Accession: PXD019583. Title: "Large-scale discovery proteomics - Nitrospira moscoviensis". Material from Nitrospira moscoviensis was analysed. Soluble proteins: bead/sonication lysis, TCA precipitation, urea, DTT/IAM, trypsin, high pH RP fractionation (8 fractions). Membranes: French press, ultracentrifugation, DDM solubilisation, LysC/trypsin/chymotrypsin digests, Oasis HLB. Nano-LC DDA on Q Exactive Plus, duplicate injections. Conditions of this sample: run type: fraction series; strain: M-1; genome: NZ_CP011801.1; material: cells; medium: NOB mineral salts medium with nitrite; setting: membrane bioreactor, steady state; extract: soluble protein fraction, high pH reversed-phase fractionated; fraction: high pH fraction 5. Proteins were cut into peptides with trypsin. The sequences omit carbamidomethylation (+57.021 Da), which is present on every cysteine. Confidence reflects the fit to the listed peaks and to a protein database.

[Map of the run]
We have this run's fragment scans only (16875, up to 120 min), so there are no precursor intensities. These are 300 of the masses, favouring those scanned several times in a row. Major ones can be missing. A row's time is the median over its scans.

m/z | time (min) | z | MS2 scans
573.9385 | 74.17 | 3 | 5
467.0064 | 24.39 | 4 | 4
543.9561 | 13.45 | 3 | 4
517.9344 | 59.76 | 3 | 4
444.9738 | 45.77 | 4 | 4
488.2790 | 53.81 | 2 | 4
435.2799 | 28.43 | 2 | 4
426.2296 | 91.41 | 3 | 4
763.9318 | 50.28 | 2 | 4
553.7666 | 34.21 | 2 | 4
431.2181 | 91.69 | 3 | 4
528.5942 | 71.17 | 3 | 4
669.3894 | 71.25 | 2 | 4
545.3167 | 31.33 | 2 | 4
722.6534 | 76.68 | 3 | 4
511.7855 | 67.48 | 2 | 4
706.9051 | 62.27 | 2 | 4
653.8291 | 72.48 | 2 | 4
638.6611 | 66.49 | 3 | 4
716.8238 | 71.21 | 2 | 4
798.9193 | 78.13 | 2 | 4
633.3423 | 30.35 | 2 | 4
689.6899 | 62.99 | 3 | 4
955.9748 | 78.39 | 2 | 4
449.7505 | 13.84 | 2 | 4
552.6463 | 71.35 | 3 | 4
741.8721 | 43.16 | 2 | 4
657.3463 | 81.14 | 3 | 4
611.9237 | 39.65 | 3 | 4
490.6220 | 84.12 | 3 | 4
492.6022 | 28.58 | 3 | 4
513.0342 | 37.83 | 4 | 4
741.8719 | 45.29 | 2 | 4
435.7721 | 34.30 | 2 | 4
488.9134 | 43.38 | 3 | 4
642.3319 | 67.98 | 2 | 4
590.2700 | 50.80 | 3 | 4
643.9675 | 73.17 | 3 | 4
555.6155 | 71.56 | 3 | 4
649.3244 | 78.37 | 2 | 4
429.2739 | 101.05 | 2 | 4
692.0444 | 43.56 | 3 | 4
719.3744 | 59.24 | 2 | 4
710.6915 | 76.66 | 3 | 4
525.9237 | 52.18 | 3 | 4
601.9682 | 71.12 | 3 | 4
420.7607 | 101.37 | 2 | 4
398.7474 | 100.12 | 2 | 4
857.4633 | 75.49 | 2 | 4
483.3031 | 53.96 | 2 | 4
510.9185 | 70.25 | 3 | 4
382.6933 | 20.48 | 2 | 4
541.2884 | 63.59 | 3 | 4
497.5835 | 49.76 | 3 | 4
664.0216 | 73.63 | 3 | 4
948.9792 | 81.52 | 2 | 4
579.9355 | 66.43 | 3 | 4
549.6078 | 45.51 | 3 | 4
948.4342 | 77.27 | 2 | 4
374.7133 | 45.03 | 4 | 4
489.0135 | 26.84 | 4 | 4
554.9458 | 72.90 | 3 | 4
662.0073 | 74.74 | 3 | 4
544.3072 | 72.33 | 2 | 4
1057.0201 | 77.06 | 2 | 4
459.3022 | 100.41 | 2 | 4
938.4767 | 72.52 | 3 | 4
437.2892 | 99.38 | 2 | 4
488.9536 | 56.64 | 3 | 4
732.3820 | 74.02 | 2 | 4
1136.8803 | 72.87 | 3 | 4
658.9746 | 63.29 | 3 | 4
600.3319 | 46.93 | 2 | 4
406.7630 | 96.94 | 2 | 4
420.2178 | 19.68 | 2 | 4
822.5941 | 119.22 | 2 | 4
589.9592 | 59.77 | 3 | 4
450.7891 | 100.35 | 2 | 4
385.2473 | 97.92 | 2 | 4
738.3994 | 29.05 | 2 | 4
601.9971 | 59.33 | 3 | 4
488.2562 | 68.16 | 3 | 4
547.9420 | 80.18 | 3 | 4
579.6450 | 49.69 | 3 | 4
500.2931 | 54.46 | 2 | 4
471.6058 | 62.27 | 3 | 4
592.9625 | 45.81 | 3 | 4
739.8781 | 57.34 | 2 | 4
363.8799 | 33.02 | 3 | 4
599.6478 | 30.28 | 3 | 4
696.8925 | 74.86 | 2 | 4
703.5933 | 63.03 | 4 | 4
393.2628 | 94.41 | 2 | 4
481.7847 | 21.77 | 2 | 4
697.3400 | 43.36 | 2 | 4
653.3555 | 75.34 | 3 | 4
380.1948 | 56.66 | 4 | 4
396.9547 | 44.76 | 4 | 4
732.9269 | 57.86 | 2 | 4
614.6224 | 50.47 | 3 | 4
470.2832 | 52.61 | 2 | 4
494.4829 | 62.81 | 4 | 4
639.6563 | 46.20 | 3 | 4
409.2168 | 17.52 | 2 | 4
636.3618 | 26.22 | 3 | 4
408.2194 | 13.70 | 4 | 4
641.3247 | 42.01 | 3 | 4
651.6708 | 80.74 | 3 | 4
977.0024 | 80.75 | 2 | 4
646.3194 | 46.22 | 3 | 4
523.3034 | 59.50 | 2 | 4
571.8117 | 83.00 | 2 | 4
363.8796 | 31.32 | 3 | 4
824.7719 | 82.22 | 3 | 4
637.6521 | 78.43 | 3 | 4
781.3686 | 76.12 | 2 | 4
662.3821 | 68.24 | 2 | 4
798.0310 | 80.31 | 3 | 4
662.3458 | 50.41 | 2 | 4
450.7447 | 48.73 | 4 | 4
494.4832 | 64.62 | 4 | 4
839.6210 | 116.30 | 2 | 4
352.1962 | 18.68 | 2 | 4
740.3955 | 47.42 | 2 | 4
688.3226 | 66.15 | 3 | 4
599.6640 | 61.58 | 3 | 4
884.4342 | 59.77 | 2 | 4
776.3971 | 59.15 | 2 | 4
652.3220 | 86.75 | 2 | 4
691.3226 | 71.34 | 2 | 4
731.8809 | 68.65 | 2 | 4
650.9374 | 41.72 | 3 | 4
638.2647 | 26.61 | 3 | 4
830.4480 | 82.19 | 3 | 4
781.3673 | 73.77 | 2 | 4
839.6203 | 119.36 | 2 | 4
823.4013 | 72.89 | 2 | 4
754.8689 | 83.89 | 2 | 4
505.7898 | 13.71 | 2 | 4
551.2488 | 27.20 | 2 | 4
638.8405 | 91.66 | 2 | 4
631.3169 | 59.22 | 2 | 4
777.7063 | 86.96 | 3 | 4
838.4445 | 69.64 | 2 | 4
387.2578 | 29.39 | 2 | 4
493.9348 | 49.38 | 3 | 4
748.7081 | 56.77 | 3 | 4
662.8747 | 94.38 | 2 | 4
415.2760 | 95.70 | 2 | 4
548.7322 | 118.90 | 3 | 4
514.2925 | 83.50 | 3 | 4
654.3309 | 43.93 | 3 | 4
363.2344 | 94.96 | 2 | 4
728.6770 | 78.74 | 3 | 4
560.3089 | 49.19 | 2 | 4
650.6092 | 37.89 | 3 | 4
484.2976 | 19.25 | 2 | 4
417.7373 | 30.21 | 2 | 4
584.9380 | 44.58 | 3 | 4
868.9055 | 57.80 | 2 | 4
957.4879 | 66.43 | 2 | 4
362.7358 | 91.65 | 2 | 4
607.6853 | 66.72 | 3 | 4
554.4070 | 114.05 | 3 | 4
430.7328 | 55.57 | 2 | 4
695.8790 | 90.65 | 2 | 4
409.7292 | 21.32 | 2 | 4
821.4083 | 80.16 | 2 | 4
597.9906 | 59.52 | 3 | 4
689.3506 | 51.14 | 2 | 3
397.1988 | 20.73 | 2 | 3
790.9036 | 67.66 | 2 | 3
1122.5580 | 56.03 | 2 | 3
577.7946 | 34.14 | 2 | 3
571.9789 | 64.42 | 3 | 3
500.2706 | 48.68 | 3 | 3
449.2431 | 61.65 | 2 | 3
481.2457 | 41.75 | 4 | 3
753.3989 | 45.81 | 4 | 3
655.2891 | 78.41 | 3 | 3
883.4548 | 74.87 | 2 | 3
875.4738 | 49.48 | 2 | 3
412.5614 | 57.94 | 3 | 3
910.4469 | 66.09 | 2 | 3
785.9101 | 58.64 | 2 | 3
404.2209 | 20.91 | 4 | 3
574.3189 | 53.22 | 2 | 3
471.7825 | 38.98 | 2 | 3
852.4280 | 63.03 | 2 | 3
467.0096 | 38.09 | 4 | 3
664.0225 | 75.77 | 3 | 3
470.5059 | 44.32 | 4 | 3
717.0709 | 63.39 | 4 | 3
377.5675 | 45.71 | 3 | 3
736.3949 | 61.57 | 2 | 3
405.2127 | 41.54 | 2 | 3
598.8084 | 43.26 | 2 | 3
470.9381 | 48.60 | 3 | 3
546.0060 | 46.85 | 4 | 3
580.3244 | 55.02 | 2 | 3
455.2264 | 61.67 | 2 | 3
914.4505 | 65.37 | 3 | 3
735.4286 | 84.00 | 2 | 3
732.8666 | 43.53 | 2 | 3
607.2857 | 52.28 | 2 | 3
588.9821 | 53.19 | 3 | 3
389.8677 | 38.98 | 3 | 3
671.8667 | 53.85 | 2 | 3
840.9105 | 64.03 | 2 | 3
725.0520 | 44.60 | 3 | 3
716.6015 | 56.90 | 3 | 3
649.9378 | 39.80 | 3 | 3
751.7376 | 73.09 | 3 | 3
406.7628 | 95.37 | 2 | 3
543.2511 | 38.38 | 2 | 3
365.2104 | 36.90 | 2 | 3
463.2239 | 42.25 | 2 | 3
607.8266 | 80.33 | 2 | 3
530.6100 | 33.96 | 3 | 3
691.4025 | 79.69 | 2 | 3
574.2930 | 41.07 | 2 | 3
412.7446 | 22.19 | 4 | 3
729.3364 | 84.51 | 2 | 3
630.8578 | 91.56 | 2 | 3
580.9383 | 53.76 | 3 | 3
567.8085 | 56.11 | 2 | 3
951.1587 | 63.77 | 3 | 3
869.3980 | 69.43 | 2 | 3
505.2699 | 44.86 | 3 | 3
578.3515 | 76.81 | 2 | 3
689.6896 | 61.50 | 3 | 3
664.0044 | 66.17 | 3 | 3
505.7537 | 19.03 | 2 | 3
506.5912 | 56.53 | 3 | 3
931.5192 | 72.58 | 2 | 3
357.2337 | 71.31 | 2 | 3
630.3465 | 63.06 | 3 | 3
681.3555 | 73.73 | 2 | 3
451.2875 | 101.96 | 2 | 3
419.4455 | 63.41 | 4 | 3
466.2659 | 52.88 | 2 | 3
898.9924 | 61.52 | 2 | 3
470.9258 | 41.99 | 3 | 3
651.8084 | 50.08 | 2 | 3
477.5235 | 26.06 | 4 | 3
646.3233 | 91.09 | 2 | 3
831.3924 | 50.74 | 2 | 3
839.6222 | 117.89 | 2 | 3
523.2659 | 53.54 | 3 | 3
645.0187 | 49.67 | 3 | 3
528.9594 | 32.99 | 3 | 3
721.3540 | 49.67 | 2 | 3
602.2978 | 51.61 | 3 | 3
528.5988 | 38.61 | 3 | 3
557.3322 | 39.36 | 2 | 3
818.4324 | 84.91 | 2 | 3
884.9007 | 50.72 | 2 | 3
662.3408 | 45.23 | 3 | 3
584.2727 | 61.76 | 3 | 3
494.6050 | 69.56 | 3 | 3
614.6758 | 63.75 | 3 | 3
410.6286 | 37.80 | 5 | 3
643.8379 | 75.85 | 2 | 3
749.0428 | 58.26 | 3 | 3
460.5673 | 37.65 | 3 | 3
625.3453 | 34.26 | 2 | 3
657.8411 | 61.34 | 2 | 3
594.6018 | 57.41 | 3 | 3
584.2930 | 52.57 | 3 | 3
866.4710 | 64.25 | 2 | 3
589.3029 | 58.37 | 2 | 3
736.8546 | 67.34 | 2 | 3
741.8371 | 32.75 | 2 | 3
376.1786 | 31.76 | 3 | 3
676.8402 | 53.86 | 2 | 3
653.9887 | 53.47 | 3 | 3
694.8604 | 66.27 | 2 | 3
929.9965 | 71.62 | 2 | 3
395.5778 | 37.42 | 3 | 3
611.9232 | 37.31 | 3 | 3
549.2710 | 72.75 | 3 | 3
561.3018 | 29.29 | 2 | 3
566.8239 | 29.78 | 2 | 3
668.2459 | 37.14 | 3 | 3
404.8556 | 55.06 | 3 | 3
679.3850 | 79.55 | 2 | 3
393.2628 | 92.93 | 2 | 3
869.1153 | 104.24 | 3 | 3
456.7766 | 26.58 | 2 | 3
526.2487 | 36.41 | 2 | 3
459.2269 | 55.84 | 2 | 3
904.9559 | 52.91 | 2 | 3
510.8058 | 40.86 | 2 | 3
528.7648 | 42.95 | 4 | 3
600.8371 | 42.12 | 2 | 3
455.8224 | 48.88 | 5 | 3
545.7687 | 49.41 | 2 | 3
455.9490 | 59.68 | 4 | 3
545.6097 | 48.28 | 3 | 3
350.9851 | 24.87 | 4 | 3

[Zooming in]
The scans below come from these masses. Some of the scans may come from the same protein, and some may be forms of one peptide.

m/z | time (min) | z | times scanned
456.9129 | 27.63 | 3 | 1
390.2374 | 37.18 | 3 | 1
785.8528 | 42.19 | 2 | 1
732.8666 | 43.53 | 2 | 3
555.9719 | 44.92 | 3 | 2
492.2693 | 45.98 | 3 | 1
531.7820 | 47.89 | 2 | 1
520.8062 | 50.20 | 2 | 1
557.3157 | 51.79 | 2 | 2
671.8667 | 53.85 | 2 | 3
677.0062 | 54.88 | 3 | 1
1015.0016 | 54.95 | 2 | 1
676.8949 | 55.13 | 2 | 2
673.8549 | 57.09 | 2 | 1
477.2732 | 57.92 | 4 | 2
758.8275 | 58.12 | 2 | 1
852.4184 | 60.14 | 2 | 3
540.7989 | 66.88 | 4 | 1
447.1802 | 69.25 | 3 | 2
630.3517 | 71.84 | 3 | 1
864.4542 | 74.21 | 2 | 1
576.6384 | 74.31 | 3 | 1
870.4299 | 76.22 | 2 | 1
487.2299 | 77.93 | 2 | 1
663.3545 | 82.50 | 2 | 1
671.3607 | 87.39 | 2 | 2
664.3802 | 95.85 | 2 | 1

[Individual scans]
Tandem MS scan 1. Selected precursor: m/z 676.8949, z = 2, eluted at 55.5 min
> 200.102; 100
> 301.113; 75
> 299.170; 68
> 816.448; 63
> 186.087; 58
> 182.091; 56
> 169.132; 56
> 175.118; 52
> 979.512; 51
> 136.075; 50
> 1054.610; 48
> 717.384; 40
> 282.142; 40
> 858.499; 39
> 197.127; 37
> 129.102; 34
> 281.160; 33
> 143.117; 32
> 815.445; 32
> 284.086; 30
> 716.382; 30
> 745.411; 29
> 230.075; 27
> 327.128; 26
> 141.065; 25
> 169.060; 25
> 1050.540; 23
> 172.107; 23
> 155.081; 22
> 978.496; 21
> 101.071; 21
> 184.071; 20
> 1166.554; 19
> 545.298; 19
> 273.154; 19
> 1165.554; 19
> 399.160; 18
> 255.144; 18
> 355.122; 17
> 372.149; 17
Leading candidate: QAVPVLSLAQAQK
How sure: highly likely
Next best: none
Protein: Ribosome hibernation promoting factor (NITMOv2_1239, A0A0K2GAN6)
Marked peaks:
a(1) 101.071
y(1)-H2O 129.102
a(2) 172.107
b(2)-H2O 182.091
b(2) 200.102
b(3)-H2O 281.160
b(3)-NH3 282.142
b(3) 299.170
y(5) 545.298
y(7) 745.411
y(8) 858.499
y(10) 1054.610
Further peaks fit a co-eluting peptide: ANDAYVQQWVR (2+), giving y(1) 175.118, b(2) 186.087, b(3) 301.113, b(4) 372.149, y(5) 716.382, y(6) 815.445

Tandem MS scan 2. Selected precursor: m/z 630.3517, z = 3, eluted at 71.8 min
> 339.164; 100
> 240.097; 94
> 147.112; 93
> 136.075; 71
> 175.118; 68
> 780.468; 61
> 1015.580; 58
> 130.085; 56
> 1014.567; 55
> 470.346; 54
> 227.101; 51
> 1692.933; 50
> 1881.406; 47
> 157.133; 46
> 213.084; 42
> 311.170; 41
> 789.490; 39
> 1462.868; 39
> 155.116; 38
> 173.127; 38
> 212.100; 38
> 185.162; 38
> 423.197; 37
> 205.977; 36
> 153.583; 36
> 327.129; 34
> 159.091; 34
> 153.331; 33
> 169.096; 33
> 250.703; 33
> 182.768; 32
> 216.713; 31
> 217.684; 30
Leading candidate: [Gln->pyro-Glu]-QQVVDKIESVNLHGVLK
How sure: highly likely
Next best: none
Protein: RNA polymerase sigma factor SigA (rpoD, A0A0K2G9K6)
Marked peaks:
y(1)-NH3 130.085
y(1) 147.112
a(2) 212.100
b(2) 240.097
a(3) 311.170
b(3) 339.164
y(7) 780.468

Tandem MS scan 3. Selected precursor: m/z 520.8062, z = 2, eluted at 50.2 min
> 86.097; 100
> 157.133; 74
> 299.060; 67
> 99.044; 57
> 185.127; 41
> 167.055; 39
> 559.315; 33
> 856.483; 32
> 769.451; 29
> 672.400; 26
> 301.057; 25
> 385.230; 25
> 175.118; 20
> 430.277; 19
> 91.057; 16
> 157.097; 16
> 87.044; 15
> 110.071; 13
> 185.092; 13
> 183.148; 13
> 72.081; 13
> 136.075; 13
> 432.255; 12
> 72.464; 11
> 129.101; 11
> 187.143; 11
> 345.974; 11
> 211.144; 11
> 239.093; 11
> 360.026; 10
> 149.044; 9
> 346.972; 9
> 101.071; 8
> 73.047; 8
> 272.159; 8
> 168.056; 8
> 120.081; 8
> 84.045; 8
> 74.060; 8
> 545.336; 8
Leading candidate: AISPLEAAIR
How sure: almost certain
Next best: none
Protein: RNA polymerase sigma factor SigA (rpoD, A0A0K2G9K6)
Marked peaks:
E-H2O immonium 84.045
L/I immonium 86.097
internal SP-CO 157.097
a(2) 157.133
y(1) 175.118
internal PL-CO 183.148
internal SP 185.092
b(2) 185.127
internal PL 211.144
b(3) 272.159
y(7)²⁺ 385.230
y(4) 430.277
y(5) 559.315
y(6) 672.400
y(7) 769.451
y(8) 856.483

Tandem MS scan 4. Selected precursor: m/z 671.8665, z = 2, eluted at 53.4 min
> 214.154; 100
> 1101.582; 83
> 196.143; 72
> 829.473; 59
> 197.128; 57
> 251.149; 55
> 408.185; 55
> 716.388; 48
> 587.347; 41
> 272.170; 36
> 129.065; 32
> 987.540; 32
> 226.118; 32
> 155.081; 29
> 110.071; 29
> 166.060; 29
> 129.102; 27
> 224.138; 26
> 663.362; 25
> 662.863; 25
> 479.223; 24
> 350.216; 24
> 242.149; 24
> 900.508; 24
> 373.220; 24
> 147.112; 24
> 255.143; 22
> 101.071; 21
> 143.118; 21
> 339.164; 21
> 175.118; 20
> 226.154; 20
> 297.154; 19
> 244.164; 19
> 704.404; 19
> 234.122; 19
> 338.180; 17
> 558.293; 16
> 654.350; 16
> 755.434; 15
Leading candidate: QINSALETLTPR
How sure: almost certain
Next best: none
Protein: RNA polymerase sigma factor SigA (rpoD, A0A0K2G9K6)
Marked peaks:
a(1) 101.071
y(1) 175.118
a(2) 214.154
b(2)-H2O 224.138
b(2) 242.149
y(2)-NH3 255.143
y(2) 272.170
b(3)-H2O 338.180
b(3)-NH3 339.164
y(3) 373.220
y(5) 587.347
parent-H2O²⁺ 662.863
parent-H2O²⁺+i 663.362
y(6) 716.388
y(7) 829.473
y(8) 900.508
y(9) 987.540
y(10) 1101.582

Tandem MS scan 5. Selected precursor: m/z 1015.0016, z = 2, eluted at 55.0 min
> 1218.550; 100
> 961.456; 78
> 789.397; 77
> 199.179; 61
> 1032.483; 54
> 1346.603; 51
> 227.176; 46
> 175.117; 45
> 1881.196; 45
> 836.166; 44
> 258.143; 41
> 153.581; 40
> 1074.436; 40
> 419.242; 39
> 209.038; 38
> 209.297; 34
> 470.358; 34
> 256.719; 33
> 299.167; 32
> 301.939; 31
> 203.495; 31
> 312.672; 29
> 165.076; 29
Leading candidate: ILASGLQQGEAGDQNQIMR
How sure: highly likely
Next best: none
Protein: Uncharacterized protein (NITMOv2_3441, A0A0K2GFU8)
Marked peaks:
y(1) 175.117
a(2) 199.179
b(2) 227.176
internal SGL 258.143
y(3) 419.242
y(6) 789.397
y(8) 961.456
y(9) 1032.483
y(11) 1218.550
y(12) 1346.603

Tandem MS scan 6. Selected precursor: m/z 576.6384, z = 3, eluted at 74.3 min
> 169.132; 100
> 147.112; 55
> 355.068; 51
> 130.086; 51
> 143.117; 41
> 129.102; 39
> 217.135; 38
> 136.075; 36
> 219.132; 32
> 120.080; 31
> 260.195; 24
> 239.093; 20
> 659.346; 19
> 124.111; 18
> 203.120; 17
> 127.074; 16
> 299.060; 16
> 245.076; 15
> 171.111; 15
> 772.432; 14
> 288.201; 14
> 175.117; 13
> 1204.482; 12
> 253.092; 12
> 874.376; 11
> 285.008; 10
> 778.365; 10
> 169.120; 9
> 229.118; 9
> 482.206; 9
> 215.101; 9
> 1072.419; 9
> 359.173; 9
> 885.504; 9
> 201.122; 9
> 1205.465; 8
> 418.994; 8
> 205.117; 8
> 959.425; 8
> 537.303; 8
Leading candidate: VMQQQIDLLNQELR
How sure: highly likely
Next best: none
Protein: Lipoprotein (NITMOv2_3711, A0A0K2GGL1)
Marked peaks:
y(1) 175.117
a(2) 203.120
y(2) 288.201
b(3) 359.173
y(5) 659.346
y(6) 772.432
y(7) 885.504

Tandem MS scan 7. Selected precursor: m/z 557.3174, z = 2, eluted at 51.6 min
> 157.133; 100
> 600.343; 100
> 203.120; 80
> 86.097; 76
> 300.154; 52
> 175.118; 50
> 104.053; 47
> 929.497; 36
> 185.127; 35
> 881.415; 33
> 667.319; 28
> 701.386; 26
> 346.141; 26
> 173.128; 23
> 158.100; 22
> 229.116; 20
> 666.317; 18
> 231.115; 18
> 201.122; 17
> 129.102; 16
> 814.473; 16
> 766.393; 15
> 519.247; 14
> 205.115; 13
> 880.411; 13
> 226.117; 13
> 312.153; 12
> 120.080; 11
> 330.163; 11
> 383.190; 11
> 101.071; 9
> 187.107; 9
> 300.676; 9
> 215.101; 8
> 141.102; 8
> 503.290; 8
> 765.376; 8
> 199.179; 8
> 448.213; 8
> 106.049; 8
Leading candidate: AIDLTPGALSR
How sure: highly likely
Next best: none
Protein: RNA polymerase sigma factor SigA (rpoD, A0A0K2G9K6)
Marked peaks:
L/I immonium 86.097
a(2) 157.133
internal LS-CO 173.128
y(1) 175.118
b(2) 185.127
internal LS 201.122
internal PGA 226.117
internal ID 229.116
b(3) 300.154
y(6)²⁺ 300.676
internal DLT-H2O 312.153
internal DLT 330.163
y(5) 503.290
y(6) 600.343
y(7) 701.386
y(8) 814.473
y(9) 929.497
Further peaks fit a co-eluting peptide: MVDVFASADR (2+), giving b(2) 231.115, b(3) 346.141, y(4) 448.213, y(5) 519.247, y(6) 666.317, y(8) 880.411

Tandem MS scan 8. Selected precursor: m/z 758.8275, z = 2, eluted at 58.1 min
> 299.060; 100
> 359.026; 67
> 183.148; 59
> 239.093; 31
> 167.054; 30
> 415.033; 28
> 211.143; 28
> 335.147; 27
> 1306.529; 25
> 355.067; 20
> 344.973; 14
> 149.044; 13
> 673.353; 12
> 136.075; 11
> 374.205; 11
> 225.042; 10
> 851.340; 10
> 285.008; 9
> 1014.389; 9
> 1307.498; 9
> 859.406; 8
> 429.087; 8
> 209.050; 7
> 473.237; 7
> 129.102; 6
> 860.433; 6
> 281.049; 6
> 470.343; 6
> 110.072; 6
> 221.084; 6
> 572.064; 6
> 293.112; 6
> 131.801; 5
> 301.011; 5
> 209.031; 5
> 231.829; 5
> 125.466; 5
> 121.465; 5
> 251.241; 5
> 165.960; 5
Leading candidate: PIYEYLCQDCR
How sure: highly likely
Next best: none
Protein: Putative Regulatory protein, FmdB family (NITMOv2_0963, A0A0K2G8X6)
Marked peaks:
Y immonium 136.075
a(2) 183.148
b(2) 211.143
y(2) 335.147
b(3) 374.205
y(6) 851.340
y(9) 1306.529

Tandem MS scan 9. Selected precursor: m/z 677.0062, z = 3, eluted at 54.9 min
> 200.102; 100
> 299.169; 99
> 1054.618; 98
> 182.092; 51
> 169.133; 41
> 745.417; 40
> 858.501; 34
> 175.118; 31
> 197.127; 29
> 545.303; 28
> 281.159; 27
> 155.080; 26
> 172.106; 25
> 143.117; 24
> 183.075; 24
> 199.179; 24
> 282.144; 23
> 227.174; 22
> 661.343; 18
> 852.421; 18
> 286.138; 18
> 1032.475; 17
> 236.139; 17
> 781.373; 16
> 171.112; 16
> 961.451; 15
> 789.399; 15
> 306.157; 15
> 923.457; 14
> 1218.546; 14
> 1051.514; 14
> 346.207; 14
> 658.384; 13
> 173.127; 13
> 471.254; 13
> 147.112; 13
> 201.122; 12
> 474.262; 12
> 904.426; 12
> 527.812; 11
The same neutral mass as scan 5, in a different charge state and at about the same time. Recurring here: that scan's b(2), y(1), y(6), y(8), y(9) and y(11).
Leading candidate: ILASGLQQGEAGDQNQIMR
How sure: almost certain
Next best: none
Protein: Uncharacterized protein (NITMOv2_3441, A0A0K2GFU8)
Marked peaks:
y(1) 175.118
a(2) 199.179
b(2) 227.174
y(2) 306.157
y(5) 661.343
y(6) 789.399
y(7) 904.426
y(8) 961.451
y(9) 1032.475
y(11) 1218.546
Further peaks fit a co-eluting peptide: QAVPVLSLAQAQK (2+), giving y(1) 147.112, b(2) 200.102, b(3) 299.169, y(3) 346.207, y(4) 474.262, y(5) 545.303, y(6) 658.384, y(7) 745.417, y(8) 858.501, y(10) 1054.618

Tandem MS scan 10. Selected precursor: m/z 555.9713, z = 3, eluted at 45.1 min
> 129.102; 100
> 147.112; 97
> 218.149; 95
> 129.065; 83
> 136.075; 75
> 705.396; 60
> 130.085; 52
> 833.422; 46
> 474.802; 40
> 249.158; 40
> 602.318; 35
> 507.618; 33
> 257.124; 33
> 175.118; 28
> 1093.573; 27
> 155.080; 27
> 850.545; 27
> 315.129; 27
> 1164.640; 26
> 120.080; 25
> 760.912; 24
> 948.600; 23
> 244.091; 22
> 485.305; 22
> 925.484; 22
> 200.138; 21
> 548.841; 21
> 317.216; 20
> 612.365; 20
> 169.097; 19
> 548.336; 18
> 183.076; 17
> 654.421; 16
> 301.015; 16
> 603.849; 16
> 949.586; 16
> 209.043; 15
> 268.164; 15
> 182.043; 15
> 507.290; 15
Leading candidate: GAQADQFPRPLPAVAK
How sure: almost certain
Next best: none
Protein: Lipoprotein (NITMOv2_3711, A0A0K2GGL1)
Marked peaks:
F immonium 120.080
b(2) 129.065
y(1)-H2O 129.102
y(1)-NH3 130.085
y(1) 147.112
internal PA 169.097
y(2)-H2O 200.138
y(2) 218.149
internal DQ 244.091
b(3) 257.124
internal PAV 268.164
internal QAD 315.129
y(3) 317.216
y(9)²⁺ 474.802
y(5) 485.305
y(10)²⁺ 548.336
y(10)²⁺+i 548.841
y(11)-NH3²⁺ 603.849
y(11)²⁺ 612.365
y(13)²⁺ 705.396
y(14)-NH3²⁺ 760.912
y(9) 948.600

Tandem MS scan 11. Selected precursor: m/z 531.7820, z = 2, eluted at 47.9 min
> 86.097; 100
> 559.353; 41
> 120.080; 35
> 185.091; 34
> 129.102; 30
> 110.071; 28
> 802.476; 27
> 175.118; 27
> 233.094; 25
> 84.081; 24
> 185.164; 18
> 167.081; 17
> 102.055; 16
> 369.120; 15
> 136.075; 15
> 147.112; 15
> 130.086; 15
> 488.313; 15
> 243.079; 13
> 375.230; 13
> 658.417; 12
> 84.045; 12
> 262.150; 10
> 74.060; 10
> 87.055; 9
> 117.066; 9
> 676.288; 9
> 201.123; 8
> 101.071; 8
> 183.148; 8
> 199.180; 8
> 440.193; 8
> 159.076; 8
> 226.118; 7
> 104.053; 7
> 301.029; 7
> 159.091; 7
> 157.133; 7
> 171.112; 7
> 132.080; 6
Leading candidate: EMGSVALLSR
How sure: almost certain
Next best: none
Protein: RNA polymerase sigma factor SigA (rpoD, A0A0K2G9K6)
Marked peaks:
E-H2O immonium 84.045
L/I immonium 86.097
a(1) 102.055
M immonium 104.053
internal VA 171.112
y(1) 175.118
internal LS 201.123
a(2) 233.094
b(2)-H2O 243.079
y(2) 262.150
y(3) 375.230
y(4) 488.313
y(5) 559.353
y(6) 658.417
y(8) 802.476

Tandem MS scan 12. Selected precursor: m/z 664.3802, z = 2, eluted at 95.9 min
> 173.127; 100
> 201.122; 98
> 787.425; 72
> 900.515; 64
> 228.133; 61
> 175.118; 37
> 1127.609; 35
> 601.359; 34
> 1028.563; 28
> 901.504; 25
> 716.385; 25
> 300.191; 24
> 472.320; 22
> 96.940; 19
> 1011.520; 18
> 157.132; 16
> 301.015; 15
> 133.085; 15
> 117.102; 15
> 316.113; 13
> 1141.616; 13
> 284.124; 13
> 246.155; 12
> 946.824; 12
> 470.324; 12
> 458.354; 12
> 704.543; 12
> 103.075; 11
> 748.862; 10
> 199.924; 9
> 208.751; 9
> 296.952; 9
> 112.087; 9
Leading candidate: SIVQIADEILAR
How sure: almost certain
Next best: none
Protein: Shikimate kinase (aroK, A0A0K2G759)
Marked peaks:
R-NH3 immonium 112.087
a(2) 173.127
y(1) 175.118
b(2) 201.122
internal VQ 228.133
y(2) 246.155
b(3) 300.191
internal ADE 316.113
y(4) 472.320
y(5) 601.359
y(6) 716.385
y(7) 787.425
y(8) 900.515
y(9) 1028.563

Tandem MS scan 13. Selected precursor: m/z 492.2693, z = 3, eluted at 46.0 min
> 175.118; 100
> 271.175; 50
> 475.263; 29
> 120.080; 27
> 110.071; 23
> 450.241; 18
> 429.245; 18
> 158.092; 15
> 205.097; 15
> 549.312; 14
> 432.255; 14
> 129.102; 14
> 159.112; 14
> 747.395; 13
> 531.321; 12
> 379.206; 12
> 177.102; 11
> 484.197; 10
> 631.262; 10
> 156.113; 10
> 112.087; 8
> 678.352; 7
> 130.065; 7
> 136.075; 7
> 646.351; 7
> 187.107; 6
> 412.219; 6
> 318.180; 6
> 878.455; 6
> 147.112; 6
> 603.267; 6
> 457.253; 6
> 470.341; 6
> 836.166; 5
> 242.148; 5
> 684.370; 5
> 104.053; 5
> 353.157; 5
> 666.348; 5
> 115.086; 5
Leading candidate: KVSNPASLEVAGFR
How sure: almost certain
Next best: none
Protein: Lipoprotein (NITMOv2_3711, A0A0K2GGL1)
Marked peaks:
R-NH3 immonium 112.087
F immonium 120.080
y(1)-NH3 158.092
internal VS-CO 159.112
y(1) 175.118
internal GF-CO 177.102
internal VS 187.107
internal GF 205.097
y(3) 379.206
b(4)-NH3 412.219
b(4) 429.245
y(4) 450.241
y(9)²⁺ 475.263
y(5) 549.312
b(7)-H2O 666.348
y(6) 678.352
b(7) 684.370
Further peaks fit a co-eluting peptide: HSGAMFVTDVAVSR (3+), giving b(4) 353.157, y(4) 432.255, b(5) 484.197, y(5) 531.321, b(6) 631.262, y(6) 646.351, y(7) 747.395

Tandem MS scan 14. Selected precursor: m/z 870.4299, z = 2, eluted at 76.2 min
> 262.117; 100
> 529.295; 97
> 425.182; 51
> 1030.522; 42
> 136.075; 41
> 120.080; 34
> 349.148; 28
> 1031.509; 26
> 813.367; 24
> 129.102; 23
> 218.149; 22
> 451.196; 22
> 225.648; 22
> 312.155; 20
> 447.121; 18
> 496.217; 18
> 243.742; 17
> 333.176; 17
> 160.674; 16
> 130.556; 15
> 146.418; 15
Leading candidate: FNYAITPAGFEPVDAK
How sure: highly likely
Next best: none
Protein: Outer membrane protein beta-barrel domain-containing protein (NITMOv2_0209, A0A0K2G6S3)
Marked peaks:
F immonium 120.080
y(1)-H2O 129.102
Y immonium 136.075
y(2) 218.149
b(2) 262.117
internal PVD 312.155
y(3) 333.176
internal NYA 349.148
b(3) 425.182
b(4) 496.217
y(5) 529.295
y(10) 1030.522

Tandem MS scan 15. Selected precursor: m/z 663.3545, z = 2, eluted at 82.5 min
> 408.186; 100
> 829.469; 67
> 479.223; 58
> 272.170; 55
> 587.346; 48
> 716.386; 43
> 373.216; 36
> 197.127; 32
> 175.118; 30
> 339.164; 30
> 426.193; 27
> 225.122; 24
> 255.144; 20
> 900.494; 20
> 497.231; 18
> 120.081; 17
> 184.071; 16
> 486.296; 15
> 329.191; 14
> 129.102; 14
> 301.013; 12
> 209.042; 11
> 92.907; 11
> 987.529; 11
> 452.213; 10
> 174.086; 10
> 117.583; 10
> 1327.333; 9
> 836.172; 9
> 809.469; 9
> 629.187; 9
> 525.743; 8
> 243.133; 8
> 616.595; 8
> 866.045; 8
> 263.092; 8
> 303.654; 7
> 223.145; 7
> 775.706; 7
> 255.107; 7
Against scan 4, this peptide measures about 17.02 Da lighter. Shared peaks include scan 4's y(1), y(2), y(3), y(5), y(6), y(7) and y(9). Shifted by that mass: that scan's b(2) to 225.122.
Leading candidate: [Gln->pyro-Glu]-QINSALETLTPR
How sure: almost certain
Next best: none
Protein: RNA polymerase sigma factor SigA (rpoD, A0A0K2G9K6)
Marked peaks:
y(1) 175.118
a(2) 197.127
b(2) 225.122
internal LE 243.133
y(2)-NH3 255.144
y(2) 272.170
b(3) 339.164
y(3) 373.216
b(4)-H2O 408.186
b(4) 426.193
b(5)-H2O 479.223
y(4) 486.296
b(5) 497.231
y(5) 587.346
y(6) 716.386
y(7) 829.469
y(9) 987.529

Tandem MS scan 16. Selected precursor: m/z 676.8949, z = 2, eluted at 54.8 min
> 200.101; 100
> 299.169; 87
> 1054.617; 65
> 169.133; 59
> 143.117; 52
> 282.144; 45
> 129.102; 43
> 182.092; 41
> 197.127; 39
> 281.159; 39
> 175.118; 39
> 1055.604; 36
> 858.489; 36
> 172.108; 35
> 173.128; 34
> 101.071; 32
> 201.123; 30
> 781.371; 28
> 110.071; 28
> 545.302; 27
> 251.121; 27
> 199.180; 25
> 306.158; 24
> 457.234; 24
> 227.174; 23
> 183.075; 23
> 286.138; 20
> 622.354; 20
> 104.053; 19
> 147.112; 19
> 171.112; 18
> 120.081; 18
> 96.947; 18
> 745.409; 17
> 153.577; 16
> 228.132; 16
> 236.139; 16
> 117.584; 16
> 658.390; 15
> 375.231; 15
Same precursor as scan 1. Shared peaks include scan 1's b(2), b(3), y(5), y(7), y(8) and y(10).
Leading candidate: QAVPVLSLAQAQK
How sure: almost certain
Next best: none
Protein: Ribosome hibernation promoting factor (NITMOv2_1239, A0A0K2GAN6)
Marked peaks:
a(1) 101.071
y(1)-H2O 129.102
internal AV-CO 143.117
y(1) 147.112
internal VP-CO 169.133
internal AV 171.112
a(2) 172.108
internal LS-CO 173.128
b(2)-H2O 182.092
b(2)-NH3 183.075
internal VP 197.127
b(2) 200.101
internal LS 201.123
b(3)-H2O 281.159
b(3)-NH3 282.144
b(3) 299.169
y(4)-NH3 457.234
y(5) 545.302
y(6) 658.390
y(7) 745.409
y(8) 858.489
y(10) 1054.617

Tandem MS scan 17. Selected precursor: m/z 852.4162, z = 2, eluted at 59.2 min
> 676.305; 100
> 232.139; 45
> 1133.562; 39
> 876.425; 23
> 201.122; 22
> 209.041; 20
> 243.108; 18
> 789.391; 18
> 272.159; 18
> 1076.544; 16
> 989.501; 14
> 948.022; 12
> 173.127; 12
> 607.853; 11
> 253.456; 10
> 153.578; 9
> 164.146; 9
Leading candidate: SLAGNQGSLSIPMTN[Deamidated]GR
How sure: almost certain
Next best: none
Protein: Molybdopterin synthase catalytic subunit (NITMOv2_1438, A0A0K2GA93)
Marked peaks:
a(2) 173.127
b(2) 201.122
y(2) 232.139
internal NQ 243.108
b(3) 272.159
y(6) 676.305
y(7) 789.391
y(8) 876.425
y(9) 989.501
y(10) 1076.544
y(11) 1133.562

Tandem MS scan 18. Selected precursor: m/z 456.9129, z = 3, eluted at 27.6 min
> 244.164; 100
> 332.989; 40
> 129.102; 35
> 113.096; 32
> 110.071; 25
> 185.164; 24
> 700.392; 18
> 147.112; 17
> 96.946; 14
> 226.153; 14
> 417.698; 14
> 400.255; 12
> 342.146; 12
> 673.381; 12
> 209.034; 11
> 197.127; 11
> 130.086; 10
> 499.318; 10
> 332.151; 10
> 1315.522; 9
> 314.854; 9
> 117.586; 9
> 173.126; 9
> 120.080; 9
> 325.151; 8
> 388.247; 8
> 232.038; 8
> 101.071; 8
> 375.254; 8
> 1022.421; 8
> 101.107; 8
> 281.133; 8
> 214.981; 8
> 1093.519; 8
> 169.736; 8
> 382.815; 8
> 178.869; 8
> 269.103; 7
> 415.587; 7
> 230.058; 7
Leading candidate: QIMHSTATVGVPK
How sure: highly likely
Next best: none
Protein: Molybdopterin-synthase adenylyltransferase (moeB, A0A0K2GDY5)
Marked peaks:
a(1) 101.071
K immonium 101.107
H immonium 110.071
y(1)-H2O 129.102
y(1)-NH3 130.086
y(1) 147.112
y(2)-H2O 226.153
y(2) 244.164
y(4) 400.255
y(5) 499.318

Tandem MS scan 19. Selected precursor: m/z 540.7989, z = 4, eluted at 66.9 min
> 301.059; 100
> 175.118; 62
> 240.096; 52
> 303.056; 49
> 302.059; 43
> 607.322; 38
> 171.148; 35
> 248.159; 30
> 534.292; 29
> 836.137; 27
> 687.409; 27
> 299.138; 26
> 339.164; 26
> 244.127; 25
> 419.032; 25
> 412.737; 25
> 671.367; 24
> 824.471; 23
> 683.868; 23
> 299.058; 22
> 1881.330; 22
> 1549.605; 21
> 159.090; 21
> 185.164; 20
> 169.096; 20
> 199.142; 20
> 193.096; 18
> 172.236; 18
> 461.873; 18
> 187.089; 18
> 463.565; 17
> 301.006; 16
Leading candidate: [Gln->pyro-Glu]-QQVVDKIESVNLHGVLKDR
How sure: highly likely
Next best: none
Protein: RNA polymerase sigma factor SigA (rpoD, A0A0K2G9K6)
Marked peaks:
y(1) 175.118
b(2) 240.096
b(3) 339.164
y(7)²⁺ 412.737
y(12)²⁺ 683.868
y(6) 687.409
y(7) 824.471

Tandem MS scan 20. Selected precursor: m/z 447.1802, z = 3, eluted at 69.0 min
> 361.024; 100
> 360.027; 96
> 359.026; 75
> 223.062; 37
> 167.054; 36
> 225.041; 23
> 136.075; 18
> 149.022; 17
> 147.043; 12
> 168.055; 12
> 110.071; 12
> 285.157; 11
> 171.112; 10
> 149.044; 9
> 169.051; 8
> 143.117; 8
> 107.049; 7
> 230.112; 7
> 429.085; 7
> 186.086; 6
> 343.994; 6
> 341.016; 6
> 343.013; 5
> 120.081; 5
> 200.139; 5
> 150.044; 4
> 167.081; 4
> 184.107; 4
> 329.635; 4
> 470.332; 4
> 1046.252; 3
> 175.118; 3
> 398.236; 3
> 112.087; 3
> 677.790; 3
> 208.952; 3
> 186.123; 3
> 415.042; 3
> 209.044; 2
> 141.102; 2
Leading candidate: no peptide assigned

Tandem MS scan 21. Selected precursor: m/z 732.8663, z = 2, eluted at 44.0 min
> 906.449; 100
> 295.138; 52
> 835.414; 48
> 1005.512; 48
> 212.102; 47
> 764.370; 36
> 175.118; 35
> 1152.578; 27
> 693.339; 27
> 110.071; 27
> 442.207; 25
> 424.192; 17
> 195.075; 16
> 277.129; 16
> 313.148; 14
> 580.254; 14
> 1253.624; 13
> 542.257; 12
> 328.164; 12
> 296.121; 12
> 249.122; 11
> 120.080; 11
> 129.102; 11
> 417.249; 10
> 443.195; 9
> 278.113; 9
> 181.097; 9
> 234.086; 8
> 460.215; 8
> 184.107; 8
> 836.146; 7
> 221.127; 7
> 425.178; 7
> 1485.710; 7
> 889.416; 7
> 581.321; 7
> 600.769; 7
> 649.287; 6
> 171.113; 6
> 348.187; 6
Leading candidate: no peptide assigned

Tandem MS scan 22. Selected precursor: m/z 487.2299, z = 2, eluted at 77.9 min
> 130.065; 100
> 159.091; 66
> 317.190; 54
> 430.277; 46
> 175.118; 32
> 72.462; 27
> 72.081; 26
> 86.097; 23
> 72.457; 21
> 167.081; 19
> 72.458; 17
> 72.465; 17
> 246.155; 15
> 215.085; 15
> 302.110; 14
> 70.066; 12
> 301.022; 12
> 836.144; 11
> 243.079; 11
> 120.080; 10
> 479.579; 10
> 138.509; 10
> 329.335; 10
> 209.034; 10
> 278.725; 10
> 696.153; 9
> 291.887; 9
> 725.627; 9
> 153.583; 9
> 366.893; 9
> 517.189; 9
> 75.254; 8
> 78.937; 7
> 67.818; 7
Leading candidate: [Gln->pyro-Glu]-QMDWIAAR
How sure: almost certain
Next best: none
Protein: Cysteine-rich CWC (NITMOv2_1833, A0A0K2GBD0)
Marked peaks:
L/I immonium 86.097
W immonium 159.091
y(1) 175.118
a(2) 215.085
b(2) 243.079
y(2) 246.155
y(3) 317.190
y(4) 430.277

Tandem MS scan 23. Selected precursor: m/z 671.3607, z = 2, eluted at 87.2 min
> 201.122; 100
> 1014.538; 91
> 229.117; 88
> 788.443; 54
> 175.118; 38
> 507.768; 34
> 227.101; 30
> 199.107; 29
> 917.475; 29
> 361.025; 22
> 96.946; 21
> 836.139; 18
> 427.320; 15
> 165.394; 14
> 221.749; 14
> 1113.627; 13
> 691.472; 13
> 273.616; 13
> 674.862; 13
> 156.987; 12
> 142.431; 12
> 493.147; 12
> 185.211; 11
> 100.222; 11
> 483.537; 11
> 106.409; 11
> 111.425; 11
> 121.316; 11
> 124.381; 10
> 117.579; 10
Leading candidate: DLVPEMQQLLR
How sure: almost certain
Next best: none
Protein: Uncharacterized protein (NITMOv2_2447, A0A0K2GD27)
Marked peaks:
y(1) 175.118
internal PE-CO 199.107
a(2) 201.122
internal PE 227.101
b(2) 229.117
y(8)²⁺ 507.768
y(6) 788.443
y(7) 917.475
y(8) 1014.538
y(9) 1113.627

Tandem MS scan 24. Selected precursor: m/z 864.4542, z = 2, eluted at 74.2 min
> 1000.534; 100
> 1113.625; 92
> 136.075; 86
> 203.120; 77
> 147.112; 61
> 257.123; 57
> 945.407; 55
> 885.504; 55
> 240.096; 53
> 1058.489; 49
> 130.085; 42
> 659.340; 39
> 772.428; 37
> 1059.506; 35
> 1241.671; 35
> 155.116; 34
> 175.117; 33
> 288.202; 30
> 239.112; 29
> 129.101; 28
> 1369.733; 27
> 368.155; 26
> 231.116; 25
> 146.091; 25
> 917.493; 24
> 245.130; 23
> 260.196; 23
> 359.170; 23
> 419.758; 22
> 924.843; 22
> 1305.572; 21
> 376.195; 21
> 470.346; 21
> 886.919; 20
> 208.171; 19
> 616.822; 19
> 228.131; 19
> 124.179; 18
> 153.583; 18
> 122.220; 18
Same neutral mass as scan 6, at another charge and at about the same time. The peaks in common include scan 6's b(3), y(1), y(2), y(5), y(6) and y(7).
Leading candidate: VMQQQIDLLNQELR
How sure: almost certain
Next best: none
Protein: Lipoprotein (NITMOv2_3711, A0A0K2GGL1)
Marked peaks:
y(1) 175.117
a(2) 203.120
b(2) 231.116
y(2) 288.202
b(3) 359.170
y(5) 659.340
y(6) 772.428
y(7) 885.504
y(8) 1000.534
y(9) 1113.625
y(10) 1241.671
y(11) 1369.733

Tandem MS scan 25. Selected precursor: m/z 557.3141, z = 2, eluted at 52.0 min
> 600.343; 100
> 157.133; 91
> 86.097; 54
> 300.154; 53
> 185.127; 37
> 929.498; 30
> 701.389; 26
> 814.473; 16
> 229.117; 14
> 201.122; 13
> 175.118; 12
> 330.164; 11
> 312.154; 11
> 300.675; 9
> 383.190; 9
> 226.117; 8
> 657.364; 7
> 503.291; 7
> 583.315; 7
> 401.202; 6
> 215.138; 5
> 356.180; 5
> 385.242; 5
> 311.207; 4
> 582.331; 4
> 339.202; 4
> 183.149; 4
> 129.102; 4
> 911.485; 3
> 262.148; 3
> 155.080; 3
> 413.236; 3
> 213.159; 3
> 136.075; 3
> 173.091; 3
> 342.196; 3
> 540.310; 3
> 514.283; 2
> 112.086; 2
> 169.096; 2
The same precursor as scan 7 and at about the same time. Recurring here: scan 7's b(3), y(1), y(5), y(6), y(6)²⁺, y(7), y(8) and y(9).
Leading candidate: AIDLTPGALSR
How sure: almost certain
Next best: none
Protein: RNA polymerase sigma factor SigA (rpoD, A0A0K2G9K6)
Marked peaks:
L/I immonium 86.097
R-NH3 immonium 112.086
internal PG 155.080
a(2) 157.133
y(1) 175.118
b(2) 185.127
internal LS 201.122
internal LT 215.138
internal PGA 226.117
internal ID 229.117
y(2) 262.148
b(3) 300.154
y(6)²⁺ 300.675
internal DLT-H2O 312.154
internal DLT 330.164
internal PGAL 339.202
y(7)-H2O²⁺ 342.196
a(4) 385.242
b(4) 413.236
y(5) 503.291
b(5) 514.283
y(6)-H2O 582.331
y(6)-NH3 583.315
y(6) 600.343
y(7) 701.389
y(8) 814.473
y(9)-H2O 911.485
y(9) 929.498

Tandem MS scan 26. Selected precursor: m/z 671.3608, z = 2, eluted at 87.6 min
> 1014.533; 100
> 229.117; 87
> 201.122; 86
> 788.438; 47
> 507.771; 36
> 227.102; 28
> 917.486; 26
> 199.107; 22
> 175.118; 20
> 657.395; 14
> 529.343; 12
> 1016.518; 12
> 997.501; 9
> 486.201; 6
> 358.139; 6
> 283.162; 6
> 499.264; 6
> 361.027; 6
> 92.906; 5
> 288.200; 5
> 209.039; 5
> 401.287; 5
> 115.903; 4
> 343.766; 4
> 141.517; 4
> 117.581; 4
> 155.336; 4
The same precursor as scan 23 and at about the same time. Recurring here: that scan's b(2), y(1), y(6), y(7), y(8) and y(8)²⁺.
Leading candidate: DLVPEMQQLLR
How sure: almost certain
Next best: none
Protein: Uncharacterized protein (NITMOv2_2447, A0A0K2GD27)
Marked peaks:
y(1) 175.118
internal PE-CO 199.107
a(2) 201.122
internal PE 227.102
b(2) 229.117
y(2) 288.200
internal PEM 358.139
y(3) 401.287
internal PEMQ 486.201
y(8)-NH3²⁺ 499.264
y(8)²⁺ 507.771
y(4) 529.343
y(5) 657.395
y(6) 788.438
y(7) 917.486
y(8)-NH3 997.501
y(8) 1014.533

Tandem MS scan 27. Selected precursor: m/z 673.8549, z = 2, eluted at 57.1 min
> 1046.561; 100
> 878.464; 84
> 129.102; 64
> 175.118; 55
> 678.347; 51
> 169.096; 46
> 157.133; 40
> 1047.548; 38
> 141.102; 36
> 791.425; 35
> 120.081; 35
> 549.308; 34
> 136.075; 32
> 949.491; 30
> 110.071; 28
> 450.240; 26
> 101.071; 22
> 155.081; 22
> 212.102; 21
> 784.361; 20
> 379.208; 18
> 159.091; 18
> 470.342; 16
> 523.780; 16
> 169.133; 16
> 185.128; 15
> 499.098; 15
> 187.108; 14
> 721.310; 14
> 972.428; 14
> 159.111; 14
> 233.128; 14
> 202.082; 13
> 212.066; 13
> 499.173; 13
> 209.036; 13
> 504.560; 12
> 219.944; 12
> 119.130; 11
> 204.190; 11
Against scan 13, the neutral mass is about 128.09 Da lighter. Shared peaks include scan 13's y(1), y(3), y(4), y(5) and y(6).
Leading candidate: VSNPASLEVAGFR
How sure: almost certain
Next best: none
Protein: Lipoprotein (NITMOv2_3711, A0A0K2GGL1)
Marked peaks:
F immonium 120.081
a(2) 159.111
b(2)-H2O 169.096
y(1) 175.118
b(2) 187.108
internal SN 202.082
internal NP 212.102
y(3) 379.208
y(4) 450.240
y(10)²⁺ 523.780
y(5) 549.308
y(6) 678.347
y(7) 791.425
y(8) 878.464
y(9) 949.491
y(10) 1046.561

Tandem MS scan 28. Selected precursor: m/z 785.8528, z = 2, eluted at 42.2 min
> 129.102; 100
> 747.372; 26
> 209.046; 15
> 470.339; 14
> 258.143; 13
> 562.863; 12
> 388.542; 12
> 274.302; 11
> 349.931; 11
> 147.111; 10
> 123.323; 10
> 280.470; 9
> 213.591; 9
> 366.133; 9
Leading candidate: FKDCLCPTCLEK
How sure: about even
Next best: none
Protein: Cysteine-rich CWC (NITMOv2_1833, A0A0K2GBD0), if the peptide is right
Marked peaks:
y(1)-H2O 129.102
y(1) 147.111
y(2)-H2O 258.143
y(6) 747.372

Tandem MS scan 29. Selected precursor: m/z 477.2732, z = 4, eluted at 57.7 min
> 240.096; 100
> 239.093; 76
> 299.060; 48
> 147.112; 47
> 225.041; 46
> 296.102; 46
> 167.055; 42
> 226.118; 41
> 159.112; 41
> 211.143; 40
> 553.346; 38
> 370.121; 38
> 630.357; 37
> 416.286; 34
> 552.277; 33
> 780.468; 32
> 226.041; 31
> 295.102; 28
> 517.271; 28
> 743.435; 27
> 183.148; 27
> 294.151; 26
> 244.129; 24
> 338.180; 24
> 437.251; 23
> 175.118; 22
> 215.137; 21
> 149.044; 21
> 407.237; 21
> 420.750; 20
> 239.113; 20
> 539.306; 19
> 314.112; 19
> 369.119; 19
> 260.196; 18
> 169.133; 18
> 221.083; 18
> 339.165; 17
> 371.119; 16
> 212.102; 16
Leading candidate: QQVVDKIESVNLHGVLK
How sure: highly likely
Next best: none
Protein: RNA polymerase sigma factor SigA (rpoD, A0A0K2G9K6)
Marked peaks:
y(1) 147.112
b(2)-H2O 239.113
b(2)-NH3 240.096
y(2) 260.196
b(3)-H2O 338.180
b(3)-NH3 339.165
internal LHGV 407.237
y(4) 416.286
b(4)-H2O 437.251
y(10)-H2O²⁺ 539.306
b(5)-H2O 552.277
y(5) 553.346
y(7) 780.468

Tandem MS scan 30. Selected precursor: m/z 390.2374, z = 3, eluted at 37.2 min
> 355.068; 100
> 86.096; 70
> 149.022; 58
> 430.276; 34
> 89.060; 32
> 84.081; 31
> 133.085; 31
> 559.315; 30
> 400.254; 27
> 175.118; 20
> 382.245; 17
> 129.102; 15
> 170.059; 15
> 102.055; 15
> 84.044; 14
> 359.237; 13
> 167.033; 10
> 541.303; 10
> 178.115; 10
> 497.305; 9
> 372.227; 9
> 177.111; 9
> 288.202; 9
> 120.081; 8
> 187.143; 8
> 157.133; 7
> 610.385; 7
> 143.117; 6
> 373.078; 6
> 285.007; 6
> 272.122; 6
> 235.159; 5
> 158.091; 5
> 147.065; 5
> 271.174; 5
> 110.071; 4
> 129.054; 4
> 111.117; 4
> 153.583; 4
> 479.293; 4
Compared with scan 3, this peptide measures about 128.09 Da heavier. Shared peaks include that scan's y(1), y(4) and y(5). Moved by the same mass: scan 3's b(3) to 400.254 (b(4) here).
Leading candidate: KAISPLEAAIR
How sure: almost certain
Next best: none
Protein: RNA polymerase sigma factor SigA (rpoD, A0A0K2G9K6)
Marked peaks:
E-H2O immonium 84.044
K-NH3 immonium 84.081
L/I immonium 86.096
E immonium 102.055
y(1)-NH3 158.091
y(1) 175.118
y(2)-NH3 271.174
internal EAA 272.122
y(2) 288.202
y(3) 359.237
b(4)-H2O 382.245
b(4) 400.254
y(4) 430.276
b(5)-H2O 479.293
b(5) 497.305
y(5)-H2O 541.303
y(5) 559.315
b(6) 610.385

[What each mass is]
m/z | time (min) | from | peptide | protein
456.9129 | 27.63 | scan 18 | QIMHSTATVGVPK | moeB
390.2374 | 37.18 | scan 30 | KAISPLEAAIR | rpoD
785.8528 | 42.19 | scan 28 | FKDCLCPTCLEK (uncertain) | Cysteine-rich CWC (A0A0K2GBD0), if the peptide is right
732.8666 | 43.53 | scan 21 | unknown | -
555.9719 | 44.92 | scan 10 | GAQADQFPRPLPAVAK | Lipoprotein (A0A0K2GGL1)
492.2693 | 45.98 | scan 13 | KVSNPASLEVAGFR | Lipoprotein (A0A0K2GGL1)
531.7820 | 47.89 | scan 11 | EMGSVALLSR | rpoD
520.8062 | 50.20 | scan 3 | AISPLEAAIR | rpoD
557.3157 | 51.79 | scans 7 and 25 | AIDLTPGALSR | rpoD
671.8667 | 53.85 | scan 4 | QINSALETLTPR | rpoD
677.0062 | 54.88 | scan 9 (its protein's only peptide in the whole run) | ILASGLQQGEAGDQNQIMR | Uncharacterized protein (A0A0K2GFU8) (rests on one peptide)
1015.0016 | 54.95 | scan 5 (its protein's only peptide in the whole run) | ILASGLQQGEAGDQNQIMR | Uncharacterized protein (A0A0K2GFU8) (rests on one peptide)
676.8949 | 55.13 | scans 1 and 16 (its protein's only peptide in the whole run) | QAVPVLSLAQAQK | Ribosome hibernation promoting factor (A0A0K2GAN6) (rests on one peptide)
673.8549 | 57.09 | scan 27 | VSNPASLEVAGFR | Lipoprotein (A0A0K2GGL1)
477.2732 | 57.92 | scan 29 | QQVVDKIESVNLHGVLK | rpoD
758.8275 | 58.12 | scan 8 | PIYEYLCQDCR | Putative Regulatory protein, FmdB family (A0A0K2G8X6)
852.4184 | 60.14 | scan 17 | SLAGNQGSLSIPMTN[Deamidated]GR | Molybdopterin synthase catalytic subunit (A0A0K2GA93)
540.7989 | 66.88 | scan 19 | [Gln->pyro-Glu]-QQVVDKIESVNLHGVLKDR | rpoD
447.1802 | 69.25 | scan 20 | unknown | -
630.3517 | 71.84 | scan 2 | [Gln->pyro-Glu]-QQVVDKIESVNLHGVLK | rpoD
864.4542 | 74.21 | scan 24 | VMQQQIDLLNQELR | Lipoprotein (A0A0K2GGL1)
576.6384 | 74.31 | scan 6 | VMQQQIDLLNQELR | Lipoprotein (A0A0K2GGL1)
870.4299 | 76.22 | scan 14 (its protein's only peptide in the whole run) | FNYAITPAGFEPVDAK | Outer membrane protein beta-barrel domain-containing protein (A0A0K2G6S3) (rests on one peptide)
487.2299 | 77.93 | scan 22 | [Gln->pyro-Glu]-QMDWIAAR | Cysteine-rich CWC (A0A0K2GBD0)
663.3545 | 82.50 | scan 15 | [Gln->pyro-Glu]-QINSALETLTPR | rpoD
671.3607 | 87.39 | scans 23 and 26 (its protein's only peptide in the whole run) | DLVPEMQQLLR | Uncharacterized protein (A0A0K2GD27) (rests on one peptide)
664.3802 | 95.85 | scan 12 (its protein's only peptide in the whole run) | SIVQIADEILAR | aroK (rests on one peptide)

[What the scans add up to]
- Scans 2, 3, 4, 7, 11, 15, 19, 25, 29 and 30: 7 peptides of RNA polymerase sigma factor SigA (rpoD, A0A0K2G9K6). These scans cover residues 92-102, 113-122, 241-259, 518-528 and 534-545 of its 605 residues.
- Scans 6, 10, 13, 24 and 27: 4 peptides of Lipoprotein (NITMOv2_3711, A0A0K2GGL1). These scans cover residues 68-81, 133-148 and 178-191 of its 252 residues.